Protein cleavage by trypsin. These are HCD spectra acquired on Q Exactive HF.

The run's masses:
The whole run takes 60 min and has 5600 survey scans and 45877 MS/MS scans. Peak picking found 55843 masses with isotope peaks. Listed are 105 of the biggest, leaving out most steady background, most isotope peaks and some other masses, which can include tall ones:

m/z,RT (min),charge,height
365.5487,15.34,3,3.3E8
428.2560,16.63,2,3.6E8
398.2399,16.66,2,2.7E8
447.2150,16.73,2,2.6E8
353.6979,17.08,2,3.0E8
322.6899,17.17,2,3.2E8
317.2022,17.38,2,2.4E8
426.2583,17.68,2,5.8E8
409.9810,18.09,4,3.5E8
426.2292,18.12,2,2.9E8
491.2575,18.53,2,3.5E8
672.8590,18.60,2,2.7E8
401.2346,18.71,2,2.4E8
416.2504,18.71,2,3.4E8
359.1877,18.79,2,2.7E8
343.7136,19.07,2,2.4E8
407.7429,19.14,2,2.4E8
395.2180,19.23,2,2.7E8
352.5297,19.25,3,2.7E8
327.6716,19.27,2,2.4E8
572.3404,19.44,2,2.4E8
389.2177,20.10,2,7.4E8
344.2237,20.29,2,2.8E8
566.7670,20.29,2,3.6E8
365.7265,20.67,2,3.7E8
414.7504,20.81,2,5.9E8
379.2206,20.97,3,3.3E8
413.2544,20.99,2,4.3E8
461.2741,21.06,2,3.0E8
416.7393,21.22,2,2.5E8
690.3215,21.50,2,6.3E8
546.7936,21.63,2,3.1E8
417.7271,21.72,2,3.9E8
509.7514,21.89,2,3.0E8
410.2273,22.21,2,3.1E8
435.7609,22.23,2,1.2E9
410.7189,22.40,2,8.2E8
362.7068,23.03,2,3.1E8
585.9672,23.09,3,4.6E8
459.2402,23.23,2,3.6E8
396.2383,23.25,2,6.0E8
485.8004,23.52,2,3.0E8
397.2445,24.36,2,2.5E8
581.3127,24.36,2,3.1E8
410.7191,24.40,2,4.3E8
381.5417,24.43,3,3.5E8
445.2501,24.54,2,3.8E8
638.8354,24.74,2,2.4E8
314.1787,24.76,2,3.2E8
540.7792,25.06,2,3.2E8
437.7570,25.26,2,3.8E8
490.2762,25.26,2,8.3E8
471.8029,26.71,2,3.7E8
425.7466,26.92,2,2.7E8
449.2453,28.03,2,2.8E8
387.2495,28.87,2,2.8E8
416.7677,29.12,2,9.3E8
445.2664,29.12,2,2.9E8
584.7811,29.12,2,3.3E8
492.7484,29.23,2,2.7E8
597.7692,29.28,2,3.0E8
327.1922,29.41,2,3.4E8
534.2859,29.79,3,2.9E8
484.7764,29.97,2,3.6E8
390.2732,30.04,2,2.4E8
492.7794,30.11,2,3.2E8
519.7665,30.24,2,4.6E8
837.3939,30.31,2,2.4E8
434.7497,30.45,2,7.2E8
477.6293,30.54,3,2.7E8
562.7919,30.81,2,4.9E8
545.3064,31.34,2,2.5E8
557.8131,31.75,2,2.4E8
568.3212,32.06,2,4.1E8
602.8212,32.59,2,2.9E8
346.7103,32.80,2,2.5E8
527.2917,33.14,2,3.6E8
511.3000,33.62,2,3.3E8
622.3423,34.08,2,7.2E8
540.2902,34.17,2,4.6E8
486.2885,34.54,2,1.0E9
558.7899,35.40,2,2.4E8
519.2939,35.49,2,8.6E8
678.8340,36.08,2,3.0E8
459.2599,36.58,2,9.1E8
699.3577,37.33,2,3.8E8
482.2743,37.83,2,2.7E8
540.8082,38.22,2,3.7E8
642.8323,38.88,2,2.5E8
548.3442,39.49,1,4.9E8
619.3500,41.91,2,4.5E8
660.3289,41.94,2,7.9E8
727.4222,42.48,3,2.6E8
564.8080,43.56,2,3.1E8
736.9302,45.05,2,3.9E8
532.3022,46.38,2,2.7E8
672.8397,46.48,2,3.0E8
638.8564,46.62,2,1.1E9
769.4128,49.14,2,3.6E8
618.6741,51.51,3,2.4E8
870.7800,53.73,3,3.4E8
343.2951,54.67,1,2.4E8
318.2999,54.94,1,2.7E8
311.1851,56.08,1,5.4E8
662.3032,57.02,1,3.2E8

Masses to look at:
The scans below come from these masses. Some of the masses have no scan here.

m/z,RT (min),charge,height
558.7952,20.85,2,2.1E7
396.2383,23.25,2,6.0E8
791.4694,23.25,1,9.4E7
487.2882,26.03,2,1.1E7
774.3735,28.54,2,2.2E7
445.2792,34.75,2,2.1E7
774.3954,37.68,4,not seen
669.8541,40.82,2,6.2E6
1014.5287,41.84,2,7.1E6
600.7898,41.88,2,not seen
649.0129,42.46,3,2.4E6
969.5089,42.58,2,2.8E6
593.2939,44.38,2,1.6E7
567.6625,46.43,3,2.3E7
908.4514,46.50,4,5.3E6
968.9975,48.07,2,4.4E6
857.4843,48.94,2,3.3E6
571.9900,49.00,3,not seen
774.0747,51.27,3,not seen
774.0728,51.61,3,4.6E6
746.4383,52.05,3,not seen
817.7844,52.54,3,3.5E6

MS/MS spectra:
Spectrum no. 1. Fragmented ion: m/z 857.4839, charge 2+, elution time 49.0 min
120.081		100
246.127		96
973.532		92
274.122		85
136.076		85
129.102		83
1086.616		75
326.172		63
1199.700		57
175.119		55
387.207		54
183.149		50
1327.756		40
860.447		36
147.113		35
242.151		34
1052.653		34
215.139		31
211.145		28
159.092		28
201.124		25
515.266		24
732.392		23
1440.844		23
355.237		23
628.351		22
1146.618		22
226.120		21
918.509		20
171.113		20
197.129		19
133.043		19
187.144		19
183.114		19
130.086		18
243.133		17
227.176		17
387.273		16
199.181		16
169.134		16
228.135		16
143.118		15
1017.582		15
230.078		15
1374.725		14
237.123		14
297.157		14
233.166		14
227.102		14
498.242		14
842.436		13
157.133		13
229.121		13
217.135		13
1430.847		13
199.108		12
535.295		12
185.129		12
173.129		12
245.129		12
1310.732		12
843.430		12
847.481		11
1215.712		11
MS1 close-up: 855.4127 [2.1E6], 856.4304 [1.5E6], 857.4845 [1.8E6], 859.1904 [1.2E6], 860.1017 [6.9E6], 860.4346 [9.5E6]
Peak identities:
y1 +R 175.119
y3 +VI 387.273
y6 +TED 732.392
y7 +Q 860.447
y8 +L 973.532
y9 +I 1086.616
y10 +L 1199.700
y11 +Q 1327.756
y12 +L 1440.844
b2 +C[+57.0215]L 274.122
b3 +L 387.207
b4 +Q 515.266
b5 +L 628.351
y7-H2O 842.436
y7-NH3 843.430
y9-NH3²⁺ 535.295
y11-NH3 1310.732
b4-NH3 498.242
a1 133.043
a2 246.127
LL-CO internal 199.181
LL internal 227.176
LQ internal 242.151
LLQ internal 355.237
Match: C[+57.0215]LLQLILQTEDVIR
Estimated confidence: 0.99

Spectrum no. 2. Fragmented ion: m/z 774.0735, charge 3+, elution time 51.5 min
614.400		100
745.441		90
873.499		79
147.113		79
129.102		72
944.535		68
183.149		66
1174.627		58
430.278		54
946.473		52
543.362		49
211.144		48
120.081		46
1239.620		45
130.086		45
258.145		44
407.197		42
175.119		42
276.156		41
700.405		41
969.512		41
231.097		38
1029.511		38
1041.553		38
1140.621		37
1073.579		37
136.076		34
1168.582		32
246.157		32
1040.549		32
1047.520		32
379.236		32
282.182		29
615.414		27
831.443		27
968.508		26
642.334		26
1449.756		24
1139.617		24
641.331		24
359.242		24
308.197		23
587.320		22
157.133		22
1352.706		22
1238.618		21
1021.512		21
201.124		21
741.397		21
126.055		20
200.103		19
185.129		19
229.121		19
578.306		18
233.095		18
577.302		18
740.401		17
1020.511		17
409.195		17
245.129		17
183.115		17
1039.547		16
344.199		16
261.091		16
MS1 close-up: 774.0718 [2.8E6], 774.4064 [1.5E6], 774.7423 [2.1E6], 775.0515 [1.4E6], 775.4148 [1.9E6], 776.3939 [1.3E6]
Peak identities:
y1 +R 175.119
y2 +A 246.157
y3 +I 359.242
y4 +A 430.278
y5 +I 543.362
y6 +A 614.400
y7 +M 745.441
y8 +Q 873.499
y9 +A 944.535
y10 +E 1073.579
y11 +T 1174.627
b2 +IP 211.144
b7 700.405
b8 +M 831.443
b9 +D 946.473
b10 +T 1047.520
b10-H2O 1029.511
a2 183.149
AI-CO internal 157.133
VT-H2O internal 183.115
AI internal 185.129
AQ internal 200.103
VT internal 201.124
TE internal 231.097
PF internal 245.129
PFV internal 344.199
PFVTAA internal 587.320
imm. F 120.081
Match: IPFVTAAMDTVTEAQMAIAIAR
Estimated confidence: 0.99

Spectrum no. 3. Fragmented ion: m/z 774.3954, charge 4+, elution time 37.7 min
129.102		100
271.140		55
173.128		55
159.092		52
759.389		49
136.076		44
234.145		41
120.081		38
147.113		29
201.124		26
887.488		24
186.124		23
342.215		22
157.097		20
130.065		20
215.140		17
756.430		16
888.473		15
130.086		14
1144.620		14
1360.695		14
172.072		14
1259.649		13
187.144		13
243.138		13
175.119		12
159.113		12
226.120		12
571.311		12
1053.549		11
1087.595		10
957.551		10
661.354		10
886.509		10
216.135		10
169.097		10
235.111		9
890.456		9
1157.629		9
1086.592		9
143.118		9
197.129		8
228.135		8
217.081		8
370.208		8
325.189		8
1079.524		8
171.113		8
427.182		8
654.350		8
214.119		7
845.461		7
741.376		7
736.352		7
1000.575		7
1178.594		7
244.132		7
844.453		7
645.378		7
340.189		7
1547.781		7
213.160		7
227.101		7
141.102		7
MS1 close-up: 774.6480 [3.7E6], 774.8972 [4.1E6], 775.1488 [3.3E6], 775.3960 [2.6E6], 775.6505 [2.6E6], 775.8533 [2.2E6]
Peak identities:
y1 +K 147.113
y2 +S 234.145
y7 759.389
y8 +K 887.488
y9 +I 1000.575
y10 +S 1087.595
y11 +G 1144.620
y12 +D 1259.649
y13 +T 1360.695
b2 +VG 157.097
b3 +N 271.140
b4 +V 370.208
y1-NH3 130.086
y2-H2O 216.135
y7-H2O 741.376
a2 129.102
a4 342.215
AV-CO internal 143.118
AV internal 171.113
GN internal 172.072
VT-CO internal 173.128
NV-CO internal 186.124
LT-CO internal 187.144
LT-H2O internal 197.129
VT internal 201.124
NV internal 214.119
LT internal 215.140
TD internal 217.081
PE internal 227.101
PEEA internal 427.182
imm. Y 136.076
imm. W 159.092
Match: VGNVTDYDKLTLEVWTDGSIKPEEAVSK at M+1
Estimated confidence: 0.90

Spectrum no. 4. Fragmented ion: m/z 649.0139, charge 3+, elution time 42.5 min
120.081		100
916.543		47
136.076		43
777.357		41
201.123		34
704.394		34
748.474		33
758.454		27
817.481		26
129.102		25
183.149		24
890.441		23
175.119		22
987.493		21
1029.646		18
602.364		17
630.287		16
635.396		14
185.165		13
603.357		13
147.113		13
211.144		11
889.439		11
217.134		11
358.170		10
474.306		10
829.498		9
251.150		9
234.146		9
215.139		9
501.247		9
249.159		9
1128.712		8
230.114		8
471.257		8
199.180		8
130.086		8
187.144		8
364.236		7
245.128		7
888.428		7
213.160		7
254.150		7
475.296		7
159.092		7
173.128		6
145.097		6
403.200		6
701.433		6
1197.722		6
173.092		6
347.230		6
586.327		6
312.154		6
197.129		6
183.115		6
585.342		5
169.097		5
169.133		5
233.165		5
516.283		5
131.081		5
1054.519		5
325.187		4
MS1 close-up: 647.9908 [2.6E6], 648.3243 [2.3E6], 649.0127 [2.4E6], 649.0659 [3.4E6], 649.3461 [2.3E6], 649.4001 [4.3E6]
Peak identities:
y1 +R 175.119
y4 +SIV 474.306
y5 +Q 602.364
y6 +V 701.433
y7 +G 758.454
y8 +A 829.498
b2 +LT 215.139
y5-NH3 585.342
b2-H2O 197.129
b3-H2O 325.187
a2 187.144
imm. F 120.081
imm. Y 136.076
Match: LTQEYFFVSAGVQSIVR at M+1
Estimated confidence: 0.90

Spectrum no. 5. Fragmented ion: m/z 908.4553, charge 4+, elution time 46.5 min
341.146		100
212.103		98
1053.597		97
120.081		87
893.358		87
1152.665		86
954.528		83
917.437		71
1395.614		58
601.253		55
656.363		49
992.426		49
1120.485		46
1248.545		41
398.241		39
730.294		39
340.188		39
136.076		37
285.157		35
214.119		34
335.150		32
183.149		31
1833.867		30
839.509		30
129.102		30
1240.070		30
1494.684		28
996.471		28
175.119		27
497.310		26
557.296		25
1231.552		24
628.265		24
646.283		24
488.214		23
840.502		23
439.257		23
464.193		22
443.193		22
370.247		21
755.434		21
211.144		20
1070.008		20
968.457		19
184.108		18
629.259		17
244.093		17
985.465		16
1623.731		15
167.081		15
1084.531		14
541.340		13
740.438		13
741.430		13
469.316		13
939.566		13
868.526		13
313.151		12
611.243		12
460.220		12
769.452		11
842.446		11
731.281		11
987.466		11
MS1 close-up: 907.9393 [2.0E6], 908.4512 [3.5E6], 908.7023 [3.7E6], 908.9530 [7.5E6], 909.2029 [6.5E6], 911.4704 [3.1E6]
Peak identities:
y1 +R 175.119
b4 398.241
b5 +V 497.310
a4 370.247
a5 469.316
imm. F 120.081
imm. Y 136.076
Match: LNAVVNDFWAEISESVDKIEVLYEDEGFRSR at M+1
Estimated confidence: 0.50
Could also be: other - 0.50

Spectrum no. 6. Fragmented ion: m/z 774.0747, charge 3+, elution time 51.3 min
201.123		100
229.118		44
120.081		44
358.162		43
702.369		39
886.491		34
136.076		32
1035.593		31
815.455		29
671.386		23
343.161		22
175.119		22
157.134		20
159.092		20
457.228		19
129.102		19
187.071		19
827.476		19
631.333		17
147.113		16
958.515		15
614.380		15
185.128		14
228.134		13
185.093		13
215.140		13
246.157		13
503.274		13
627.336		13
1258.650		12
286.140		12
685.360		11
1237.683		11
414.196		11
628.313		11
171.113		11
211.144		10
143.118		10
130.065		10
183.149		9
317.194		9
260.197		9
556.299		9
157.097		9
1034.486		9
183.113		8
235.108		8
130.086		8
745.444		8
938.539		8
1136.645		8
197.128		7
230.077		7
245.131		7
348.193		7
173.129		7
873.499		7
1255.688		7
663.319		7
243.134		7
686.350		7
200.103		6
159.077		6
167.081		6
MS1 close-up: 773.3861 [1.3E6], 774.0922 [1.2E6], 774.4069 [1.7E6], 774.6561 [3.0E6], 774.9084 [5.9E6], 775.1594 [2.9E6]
Same precursor as scan 2 and at about the same time. Recurring here: scan 2's b2, y1, y2, y7 and y8.
Peak identities:
y1 +R 175.119
y2 +A 246.157
y7 745.444
y8 +Q 873.499
b2 +IP 211.144
y12-H2O 1255.688
a2 183.149
imm. F 120.081
Match: IPFVTAAMDTVTEAQMAIAIAR
Estimated confidence: 0.60
Could also be: other - 0.40

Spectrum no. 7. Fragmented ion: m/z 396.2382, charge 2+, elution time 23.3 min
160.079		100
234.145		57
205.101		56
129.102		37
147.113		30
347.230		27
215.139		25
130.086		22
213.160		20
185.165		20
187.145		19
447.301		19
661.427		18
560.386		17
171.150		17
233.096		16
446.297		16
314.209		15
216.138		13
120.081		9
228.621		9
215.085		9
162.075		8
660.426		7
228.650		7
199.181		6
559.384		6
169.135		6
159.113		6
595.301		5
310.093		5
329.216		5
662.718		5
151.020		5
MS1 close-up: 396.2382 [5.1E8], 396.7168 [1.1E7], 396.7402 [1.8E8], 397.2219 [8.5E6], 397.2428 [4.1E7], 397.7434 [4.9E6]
Peak identities:
y1 +K 147.113
y2 +S 234.145
y3 +L 347.230
y4 +V 446.297
y5 +I 559.384
y6 +T 660.426
b2 +MT 233.096
y1-H2O 129.102
y1-NH3 130.086
y2-H2O 216.138
y3-H2O 329.216
y4-NH3²⁺ 215.139
b2-H2O 215.085
a2 205.101
IV-CO internal 185.165
IV internal 213.160
TIV internal 314.209
Match: MTIVLSK
Estimated confidence: 0.99

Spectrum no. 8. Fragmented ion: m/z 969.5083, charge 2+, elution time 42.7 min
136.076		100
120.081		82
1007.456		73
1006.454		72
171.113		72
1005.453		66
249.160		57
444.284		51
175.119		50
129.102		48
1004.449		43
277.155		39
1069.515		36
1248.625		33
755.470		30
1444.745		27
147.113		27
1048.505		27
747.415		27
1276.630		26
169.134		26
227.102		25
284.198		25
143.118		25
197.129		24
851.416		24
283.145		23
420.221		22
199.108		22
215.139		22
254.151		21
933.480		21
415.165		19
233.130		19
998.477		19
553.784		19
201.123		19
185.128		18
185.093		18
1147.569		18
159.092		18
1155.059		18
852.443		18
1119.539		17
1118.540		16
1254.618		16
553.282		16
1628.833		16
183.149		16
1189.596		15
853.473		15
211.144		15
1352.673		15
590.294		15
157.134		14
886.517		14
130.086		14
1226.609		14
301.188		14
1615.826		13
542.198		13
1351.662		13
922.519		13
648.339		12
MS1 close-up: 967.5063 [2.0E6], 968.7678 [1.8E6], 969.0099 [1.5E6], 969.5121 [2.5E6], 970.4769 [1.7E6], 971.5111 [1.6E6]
Peak identities:
y1 +K 147.113
y4 +PSL 444.284
y7 +PLT 755.470
y8 +M 886.517
y11 +GMD 1189.596
y12 +S 1276.630
b2 +YI 277.155
y1-H2O 129.102
y1-NH3 130.086
a2 249.160
IIG internal 284.198
imm. Y 136.076
Match: YIIGTISGMDMPLTPSLK at M+1
Estimated confidence: 0.90

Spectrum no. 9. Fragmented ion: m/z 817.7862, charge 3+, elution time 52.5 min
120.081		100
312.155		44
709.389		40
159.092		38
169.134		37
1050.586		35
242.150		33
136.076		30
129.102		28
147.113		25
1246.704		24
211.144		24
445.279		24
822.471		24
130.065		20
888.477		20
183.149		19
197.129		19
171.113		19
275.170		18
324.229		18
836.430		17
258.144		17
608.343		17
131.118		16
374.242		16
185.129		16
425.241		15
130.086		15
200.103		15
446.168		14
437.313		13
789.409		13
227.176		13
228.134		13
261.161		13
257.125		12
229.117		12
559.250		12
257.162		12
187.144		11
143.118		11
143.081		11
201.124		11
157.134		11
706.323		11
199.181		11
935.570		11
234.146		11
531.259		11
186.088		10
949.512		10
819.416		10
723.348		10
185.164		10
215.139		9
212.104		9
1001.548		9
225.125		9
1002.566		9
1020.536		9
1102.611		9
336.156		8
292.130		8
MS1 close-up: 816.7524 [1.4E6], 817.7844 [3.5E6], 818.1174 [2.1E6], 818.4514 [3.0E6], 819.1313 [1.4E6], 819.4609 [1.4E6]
Peak identities:
y1 +K 147.113
y2 +S 234.146
y7 789.409
y8 +V 888.477
y10 +TI 1102.611
b2 +IQ 242.150
y1-H2O 129.102
y1-NH3 130.086
y4-NH3²⁺ 201.124
b2-NH3 225.125
imm. W 159.092
Match: IQPIILIADEGWTIVQNEALSK
Estimated confidence: 0.90

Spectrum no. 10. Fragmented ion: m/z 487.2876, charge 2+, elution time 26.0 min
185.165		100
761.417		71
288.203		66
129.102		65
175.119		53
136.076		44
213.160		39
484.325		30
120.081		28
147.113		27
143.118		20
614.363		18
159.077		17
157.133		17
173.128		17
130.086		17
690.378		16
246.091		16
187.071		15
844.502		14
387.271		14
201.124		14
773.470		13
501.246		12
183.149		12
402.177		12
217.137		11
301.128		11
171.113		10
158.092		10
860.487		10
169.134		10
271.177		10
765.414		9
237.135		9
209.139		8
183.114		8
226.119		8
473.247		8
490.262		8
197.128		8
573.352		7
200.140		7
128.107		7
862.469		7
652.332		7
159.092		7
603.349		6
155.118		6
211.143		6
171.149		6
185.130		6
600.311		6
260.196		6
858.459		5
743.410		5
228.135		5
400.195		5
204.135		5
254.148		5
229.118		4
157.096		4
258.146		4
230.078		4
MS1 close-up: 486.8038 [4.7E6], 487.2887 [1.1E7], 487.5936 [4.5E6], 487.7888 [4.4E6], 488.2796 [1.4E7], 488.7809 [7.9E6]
Peak identities:
y1 +R 175.119
y2 +L 288.203
y4 +SD 490.262
y5 +I 603.349
y6 +S 690.378
y7 +A 761.417
y8 +V 860.487
b2 +IV 213.160
y1-NH3 158.092
y2-NH3 271.177
y7-H2O 743.410
a2 185.165
VAS internal 258.146
Match: IVASISDLR
Estimated confidence: 0.99

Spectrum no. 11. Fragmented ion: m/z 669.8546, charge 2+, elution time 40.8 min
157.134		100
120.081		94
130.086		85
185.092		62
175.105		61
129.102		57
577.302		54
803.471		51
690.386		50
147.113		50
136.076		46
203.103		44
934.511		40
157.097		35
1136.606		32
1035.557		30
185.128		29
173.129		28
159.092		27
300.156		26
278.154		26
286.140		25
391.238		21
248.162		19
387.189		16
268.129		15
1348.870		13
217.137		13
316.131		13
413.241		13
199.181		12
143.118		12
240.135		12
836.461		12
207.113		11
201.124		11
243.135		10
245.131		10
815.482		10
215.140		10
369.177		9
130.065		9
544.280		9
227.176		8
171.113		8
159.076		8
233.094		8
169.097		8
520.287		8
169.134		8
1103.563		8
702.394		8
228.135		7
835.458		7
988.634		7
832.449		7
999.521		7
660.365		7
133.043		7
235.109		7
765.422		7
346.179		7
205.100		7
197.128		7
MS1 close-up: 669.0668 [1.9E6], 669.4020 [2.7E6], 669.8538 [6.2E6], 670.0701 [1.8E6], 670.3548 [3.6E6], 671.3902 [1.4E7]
Peak identities:
y1 +K 147.113
y2 +M 278.154
y3 +L 391.238
y5 +GE 577.302
y6 +L 690.386
y7 +L 803.471
y8 +M 934.511
y9 +T 1035.557
y10 +T 1136.606
b2 +TT 203.103
y1-H2O 129.102
y1-NH3 130.086
b2-H2O 185.092
b3-H2O 286.140
b4-H2O 387.189
a2 175.105
LG-CO internal 143.118
LG internal 171.113
LL-CO internal 199.181
TM-CO internal 205.100
EL-CO internal 215.140
ML-CO internal 217.137
LL internal 227.176
TM internal 233.094
EL internal 243.135
ML internal 245.131
LGE internal 300.156
TML internal 346.179
LLGE internal 413.241
Match: TTTTMLLGELMK
Estimated confidence: 0.99

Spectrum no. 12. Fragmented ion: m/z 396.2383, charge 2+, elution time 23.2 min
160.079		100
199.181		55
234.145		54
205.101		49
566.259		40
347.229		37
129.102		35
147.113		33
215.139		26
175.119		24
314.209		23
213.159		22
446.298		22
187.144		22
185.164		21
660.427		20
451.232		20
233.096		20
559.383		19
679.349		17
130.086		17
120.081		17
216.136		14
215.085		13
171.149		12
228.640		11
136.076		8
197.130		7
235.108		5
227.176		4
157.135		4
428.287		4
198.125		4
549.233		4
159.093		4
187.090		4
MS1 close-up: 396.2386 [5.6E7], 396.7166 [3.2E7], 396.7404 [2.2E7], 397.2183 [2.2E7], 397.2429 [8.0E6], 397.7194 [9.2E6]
The same precursor as scan 7 and at about the same time. The peaks in common include scan 7's b2, y1, y2, y3, y4, y5 and y6.
Peak identities:
y1 +K 147.113
y2 +S 234.145
y3 +L 347.229
y4 +V 446.298
y5 +I 559.383
y6 +T 660.427
b2 +MT 233.096
y1-H2O 129.102
y1-NH3 130.086
y2-H2O 216.136
y4-H2O 428.287
y4-NH3²⁺ 215.139
b2-H2O 215.085
a2 205.101
IV-CO internal 185.164
IV internal 213.159
TIV internal 314.209
Match: MTIVLSK
Estimated confidence: 0.99

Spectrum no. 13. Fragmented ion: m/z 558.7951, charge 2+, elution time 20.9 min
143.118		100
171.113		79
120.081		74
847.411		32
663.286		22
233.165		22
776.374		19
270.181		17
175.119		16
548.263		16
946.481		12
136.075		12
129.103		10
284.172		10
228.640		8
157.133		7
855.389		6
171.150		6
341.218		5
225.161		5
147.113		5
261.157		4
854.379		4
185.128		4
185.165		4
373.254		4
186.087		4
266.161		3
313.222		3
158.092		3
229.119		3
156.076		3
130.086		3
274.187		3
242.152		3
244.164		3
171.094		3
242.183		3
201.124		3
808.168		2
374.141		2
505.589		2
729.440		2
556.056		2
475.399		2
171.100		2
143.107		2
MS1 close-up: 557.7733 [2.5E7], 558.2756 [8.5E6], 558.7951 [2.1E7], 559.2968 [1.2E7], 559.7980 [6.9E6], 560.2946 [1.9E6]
Peak identities:
y1 +R 175.119
y2 +V 274.187
y4 +NC[+57.0215] 548.263
y5 +D 663.286
y6 +I 776.374
y7 +A 847.411
y8 +V 946.481
b2 +AV 171.113
b3 +V 270.181
b4 +A 341.218
y1-NH3 158.092
a2 143.118
a3 242.183
a4 313.222
AI-CO internal 157.133
AI internal 185.128
ID-CO internal 201.124
ID internal 229.119
Match: AVVAIDNC[+57.0215]VR
Estimated confidence: 0.99

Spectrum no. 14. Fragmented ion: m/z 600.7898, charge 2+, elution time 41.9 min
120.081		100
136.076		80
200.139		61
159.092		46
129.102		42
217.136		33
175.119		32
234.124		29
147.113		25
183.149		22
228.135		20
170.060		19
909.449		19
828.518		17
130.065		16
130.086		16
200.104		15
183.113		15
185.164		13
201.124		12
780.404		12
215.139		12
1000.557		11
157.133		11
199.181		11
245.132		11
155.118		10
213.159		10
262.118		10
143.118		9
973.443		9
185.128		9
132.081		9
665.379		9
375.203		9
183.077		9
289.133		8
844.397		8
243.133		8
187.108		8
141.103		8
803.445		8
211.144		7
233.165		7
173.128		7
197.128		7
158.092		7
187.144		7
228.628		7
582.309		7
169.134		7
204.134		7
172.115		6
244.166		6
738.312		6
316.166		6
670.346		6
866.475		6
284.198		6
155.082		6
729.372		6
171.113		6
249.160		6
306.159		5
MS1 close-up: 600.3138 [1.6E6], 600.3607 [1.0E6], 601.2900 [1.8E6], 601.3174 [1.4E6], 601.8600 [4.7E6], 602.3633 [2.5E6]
Peak identities:
y1 +R 175.119
y4 +FM[+15.9949]L 582.309
y5 +F 729.372
y6 +D 844.397
y7 +E 973.443
b2 +NL 228.135
y1-NH3 158.092
y5-CH4SO 665.379
y6-CH4SO 780.404
y7-CH4SO 909.449
a2 200.139
imm. F 120.081
Match: NLEDFFM[+15.9949]LR
Estimated confidence: 0.99

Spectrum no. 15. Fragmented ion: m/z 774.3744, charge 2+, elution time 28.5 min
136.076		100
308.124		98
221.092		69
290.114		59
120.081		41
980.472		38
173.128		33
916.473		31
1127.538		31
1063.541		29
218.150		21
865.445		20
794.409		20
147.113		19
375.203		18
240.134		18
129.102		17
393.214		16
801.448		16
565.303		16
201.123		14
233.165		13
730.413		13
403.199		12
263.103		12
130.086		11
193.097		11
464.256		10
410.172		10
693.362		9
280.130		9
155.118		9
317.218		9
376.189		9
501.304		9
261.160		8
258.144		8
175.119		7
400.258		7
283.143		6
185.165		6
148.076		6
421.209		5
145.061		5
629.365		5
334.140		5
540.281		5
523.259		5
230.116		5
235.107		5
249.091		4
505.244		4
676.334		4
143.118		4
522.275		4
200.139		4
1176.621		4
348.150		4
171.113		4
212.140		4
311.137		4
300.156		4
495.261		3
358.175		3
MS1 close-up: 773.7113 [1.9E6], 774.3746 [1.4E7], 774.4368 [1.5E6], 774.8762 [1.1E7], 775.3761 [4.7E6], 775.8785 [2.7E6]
Peak identities:
y1 +K 147.113
y4 +MVS 464.256
y5 +T 565.303
y6 +Q 693.362
y7 +T 794.409
y8 +A 865.445
y9 +D 980.472
y10 +F 1127.538
b2 +YG 221.092
b3 +S 308.124
b4 +L 421.209
y1-H2O 129.102
y1-NH3 130.086
y6-NH3 676.334
b3-H2O 290.114
b4-H2O 403.199
a2 193.097
a3 280.130
a4 393.214
GS internal 145.061
SL-CO internal 173.128
SL internal 201.123
LF-CO internal 233.165
FD-CO internal 235.107
GSL-H2O internal 240.134
GSL internal 258.144
LF internal 261.160
FD internal 263.103
FDA internal 334.140
LFD internal 376.189
imm. F 120.081
imm. Y 136.076
Match: YGSLFDATQTMVSK
Estimated confidence: 0.99

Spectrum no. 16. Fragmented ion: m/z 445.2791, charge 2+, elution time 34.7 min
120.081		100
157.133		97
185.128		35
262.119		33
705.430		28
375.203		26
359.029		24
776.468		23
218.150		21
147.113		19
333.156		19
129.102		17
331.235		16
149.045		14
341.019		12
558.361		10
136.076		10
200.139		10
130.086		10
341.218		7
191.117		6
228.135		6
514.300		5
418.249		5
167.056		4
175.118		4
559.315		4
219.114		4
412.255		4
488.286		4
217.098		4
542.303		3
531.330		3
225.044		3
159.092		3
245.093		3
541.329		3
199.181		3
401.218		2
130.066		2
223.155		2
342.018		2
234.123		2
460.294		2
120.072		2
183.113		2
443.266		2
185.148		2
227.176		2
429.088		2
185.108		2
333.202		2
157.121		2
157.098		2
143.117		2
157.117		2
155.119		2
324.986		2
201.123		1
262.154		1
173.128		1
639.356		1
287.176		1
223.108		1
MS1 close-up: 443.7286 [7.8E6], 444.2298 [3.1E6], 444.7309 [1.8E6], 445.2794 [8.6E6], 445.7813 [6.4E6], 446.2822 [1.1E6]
Peak identities:
y1 +K 147.113
y2 +A 218.150
y3 +L 331.235
y5 +NL 558.361
y6 +F 705.430
y7 +A 776.468
b2 +LA 185.128
y1-H2O 129.102
y1-NH3 130.086
y2-H2O 200.139
y2-NH3 201.123
y5-NH3 541.329
b5-NH3 542.303
a2 157.133
AF-CO internal 191.117
LL-CO internal 199.181
AF internal 219.114
LL internal 227.176
NL internal 228.135
FN-CO internal 234.123
FN internal 262.119
AFN internal 333.156
NLL internal 341.218
FNL internal 375.203
NLLA internal 412.255
FNLL internal 488.286
imm. F 120.081
Match: LAFNLLAK
Estimated confidence: 0.90

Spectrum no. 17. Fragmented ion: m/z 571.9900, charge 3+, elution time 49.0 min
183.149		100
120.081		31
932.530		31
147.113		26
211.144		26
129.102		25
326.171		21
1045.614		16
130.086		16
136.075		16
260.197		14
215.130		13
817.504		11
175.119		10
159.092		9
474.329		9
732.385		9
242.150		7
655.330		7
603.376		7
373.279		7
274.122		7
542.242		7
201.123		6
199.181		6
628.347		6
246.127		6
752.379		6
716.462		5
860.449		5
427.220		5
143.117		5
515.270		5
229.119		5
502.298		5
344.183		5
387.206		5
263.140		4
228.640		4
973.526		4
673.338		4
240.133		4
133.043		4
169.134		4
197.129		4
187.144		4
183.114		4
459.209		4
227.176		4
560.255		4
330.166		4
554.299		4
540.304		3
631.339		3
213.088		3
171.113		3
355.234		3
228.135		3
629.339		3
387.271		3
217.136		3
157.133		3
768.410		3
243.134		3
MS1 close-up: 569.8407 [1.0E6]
Same neutral mass as scan 1, in a different charge state and at about the same time. The peaks in common include that scan's b3, b4, b5, y1, y3, y6, y7 and y8.
Peak identities:
y1 +R 175.119
y3 +VI 387.271
y4 +D 502.298
y5 +E 631.339
y6 +T 732.385
y7 +Q 860.449
y8 +L 973.526
b2 +C[+57.0215]L 274.122
b3 +L 387.206
b4 +Q 515.270
b5 +L 628.347
a1 133.043
a2 246.127
Match: C[+57.0215]LLQLILQTEDVIR
Estimated confidence: 0.90

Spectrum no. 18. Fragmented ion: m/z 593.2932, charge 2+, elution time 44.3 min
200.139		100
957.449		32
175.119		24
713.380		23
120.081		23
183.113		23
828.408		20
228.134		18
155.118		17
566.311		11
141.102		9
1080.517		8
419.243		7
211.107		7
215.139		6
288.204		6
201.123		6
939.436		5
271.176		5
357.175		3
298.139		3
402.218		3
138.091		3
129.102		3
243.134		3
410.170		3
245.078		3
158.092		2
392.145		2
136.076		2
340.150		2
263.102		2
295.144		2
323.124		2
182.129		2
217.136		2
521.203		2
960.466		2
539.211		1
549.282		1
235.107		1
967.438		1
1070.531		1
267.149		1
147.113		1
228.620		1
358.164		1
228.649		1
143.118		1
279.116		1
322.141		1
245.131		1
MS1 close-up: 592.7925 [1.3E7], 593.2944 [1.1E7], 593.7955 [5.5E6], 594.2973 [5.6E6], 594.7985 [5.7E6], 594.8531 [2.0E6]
Peak identities:
y1 +R 175.119
y2 +L 288.204
y3 +M 419.243
y4 +F 566.311
y5 +F 713.380
y6 +D 828.408
y7 +E 957.449
y8 +L 1070.531
b2 +NL 228.134
b3 +E 357.175
y1-NH3 158.092
y2-NH3 271.176
y3-NH3 402.218
y4-NH3 549.282
y7-H2O 939.436
b2-NH3 211.107
b3-NH3 340.150
a2 200.139
LE-CO internal 215.139
ML-CO internal 217.136
DF-CO internal 235.107
LE internal 243.134
ED internal 245.078
ML internal 245.131
DF internal 263.102
FF-CO internal 267.149
FM internal 279.116
FF internal 295.144
EDF internal 392.145
DFF internal 410.170
EDFF internal 539.211
imm. F 120.081
Match: NLEDFFMLR at M+1
Estimated confidence: 0.99

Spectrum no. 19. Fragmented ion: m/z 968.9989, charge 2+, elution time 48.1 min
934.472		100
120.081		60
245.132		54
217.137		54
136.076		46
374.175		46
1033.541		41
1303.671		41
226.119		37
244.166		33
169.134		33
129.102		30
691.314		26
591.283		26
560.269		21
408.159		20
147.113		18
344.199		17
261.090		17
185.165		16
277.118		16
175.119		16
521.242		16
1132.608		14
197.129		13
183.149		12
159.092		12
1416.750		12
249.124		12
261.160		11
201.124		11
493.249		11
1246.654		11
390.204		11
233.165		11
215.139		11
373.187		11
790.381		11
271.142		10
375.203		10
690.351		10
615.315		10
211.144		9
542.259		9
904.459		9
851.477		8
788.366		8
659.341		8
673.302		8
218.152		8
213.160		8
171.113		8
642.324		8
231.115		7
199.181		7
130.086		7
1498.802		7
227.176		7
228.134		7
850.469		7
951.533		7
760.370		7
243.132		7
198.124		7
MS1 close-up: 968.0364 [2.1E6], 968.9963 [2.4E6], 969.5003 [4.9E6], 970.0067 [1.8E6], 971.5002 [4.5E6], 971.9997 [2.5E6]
Peak identities:
y1 +K 147.113
y2 +P 244.166
y3 +M 375.203
y5 +SE 591.283
y6 +V 690.351
y8 +PF 934.472
y9 +V 1033.541
y10 +V 1132.608
y11 +N 1246.654
y12 +G 1303.671
y13 +L 1416.750
b2 +LM 245.132
b3 +E 374.175
b4 +F 521.242
b8 904.459
y1-H2O 129.102
y1-NH3 130.086
y11-NH3²⁺ 615.315
b7-NH3 788.366
a2 217.137
a4 493.249
VP-CO internal 169.134
LG internal 171.113
VP internal 197.129
FL-CO internal 233.165
EF-CO internal 249.124
ME internal 261.090
FL internal 261.160
GNV internal 271.142
EF internal 277.118
VPF internal 344.199
EFL internal 390.204
MEF internal 408.159
PFVSE internal 560.269
PFVSEM internal 691.314
imm. F 120.081
Match: LMEFLGNVVPFVSEMPK
Estimated confidence: 0.99

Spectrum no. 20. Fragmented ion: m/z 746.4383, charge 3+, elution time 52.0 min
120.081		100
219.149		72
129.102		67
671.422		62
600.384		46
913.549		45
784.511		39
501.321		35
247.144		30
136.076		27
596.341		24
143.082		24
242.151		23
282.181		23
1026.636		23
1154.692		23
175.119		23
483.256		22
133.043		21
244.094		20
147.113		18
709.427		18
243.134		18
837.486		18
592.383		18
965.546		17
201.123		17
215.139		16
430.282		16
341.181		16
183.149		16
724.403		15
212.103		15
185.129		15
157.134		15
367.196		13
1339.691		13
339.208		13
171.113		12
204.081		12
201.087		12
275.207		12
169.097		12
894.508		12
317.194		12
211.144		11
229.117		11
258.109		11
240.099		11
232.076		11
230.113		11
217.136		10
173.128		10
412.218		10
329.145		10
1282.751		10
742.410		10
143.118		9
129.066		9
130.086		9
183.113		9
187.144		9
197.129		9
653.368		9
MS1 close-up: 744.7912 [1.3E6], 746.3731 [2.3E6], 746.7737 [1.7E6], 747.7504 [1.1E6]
Peak identities:
y1 +R 175.119
y3 +AA 317.194
y4 +I 430.282
y5 +A 501.321
y6 +V 600.384
y7 +A 671.422
y8 +L 784.511
y9 +E 913.549
y10 +L 1026.636
y12 +GA 1154.692
y13 +Q 1282.751
b2 +VF 247.144
a2 219.149
GA internal 129.066
AA internal 143.082
AV-CO internal 143.118
AL-CO internal 157.134
AV internal 171.113
AL internal 185.129
LE-CO internal 215.139
LQ internal 242.151
LE internal 243.134
PDK internal 341.181
PDKA internal 412.218
PDKAA internal 483.256
PDKAAL internal 596.341
imm. F 120.081
Match: VFPDKAALLQGALELAVAIAAR
Estimated confidence: 0.99

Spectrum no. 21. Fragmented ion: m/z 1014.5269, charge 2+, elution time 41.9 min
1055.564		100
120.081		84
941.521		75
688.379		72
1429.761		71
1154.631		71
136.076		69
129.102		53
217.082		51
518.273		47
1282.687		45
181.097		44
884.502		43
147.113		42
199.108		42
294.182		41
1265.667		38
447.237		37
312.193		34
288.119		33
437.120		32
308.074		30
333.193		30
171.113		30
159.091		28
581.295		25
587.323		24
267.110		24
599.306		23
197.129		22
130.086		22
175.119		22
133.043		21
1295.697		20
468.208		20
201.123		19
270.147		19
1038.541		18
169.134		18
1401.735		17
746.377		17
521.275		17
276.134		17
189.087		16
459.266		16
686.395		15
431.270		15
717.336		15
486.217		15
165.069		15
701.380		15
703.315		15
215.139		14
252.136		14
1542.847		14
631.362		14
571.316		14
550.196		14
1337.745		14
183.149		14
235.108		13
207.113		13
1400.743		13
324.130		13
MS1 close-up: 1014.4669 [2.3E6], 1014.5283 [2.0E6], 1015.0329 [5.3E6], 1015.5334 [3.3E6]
Peak identities: no assignments
Match: no confident match

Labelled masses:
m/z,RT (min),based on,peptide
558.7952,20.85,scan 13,AVVAIDNC[+57.0215]VR
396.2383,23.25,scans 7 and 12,MTIVLSK
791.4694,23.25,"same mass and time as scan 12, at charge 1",MTIVLSK
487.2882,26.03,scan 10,IVASISDLR
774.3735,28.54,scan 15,YGSLFDATQTMVSK
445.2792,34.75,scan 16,LAFNLLAK
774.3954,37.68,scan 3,VGNVTDYDKLTLEVWTDGSIKPEEAVSK at M+1
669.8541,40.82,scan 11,TTTTMLLGELMK
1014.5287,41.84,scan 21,unassigned
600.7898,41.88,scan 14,NLEDFFM[+15.9949]LR
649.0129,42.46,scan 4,LTQEYFFVSAGVQSIVR at M+1
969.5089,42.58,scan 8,YIIGTISGMDMPLTPSLK at M+1
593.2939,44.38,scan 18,NLEDFFMLR at M+1
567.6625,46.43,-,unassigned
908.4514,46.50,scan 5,LNAVVNDFWAEISESVDKIEVLYEDEGFRSR at M+1 (uncertain)
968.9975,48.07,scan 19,LMEFLGNVVPFVSEMPK
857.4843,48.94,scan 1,C[+57.0215]LLQLILQTEDVIR
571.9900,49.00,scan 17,C[+57.0215]LLQLILQTEDVIR
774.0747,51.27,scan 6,IPFVTAAMDTVTEAQMAIAIAR (uncertain)
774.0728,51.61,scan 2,IPFVTAAMDTVTEAQMAIAIAR
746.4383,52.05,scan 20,VFPDKAALLQGALELAVAIAAR
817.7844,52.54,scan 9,IQPIILIADEGWTIVQNEALSK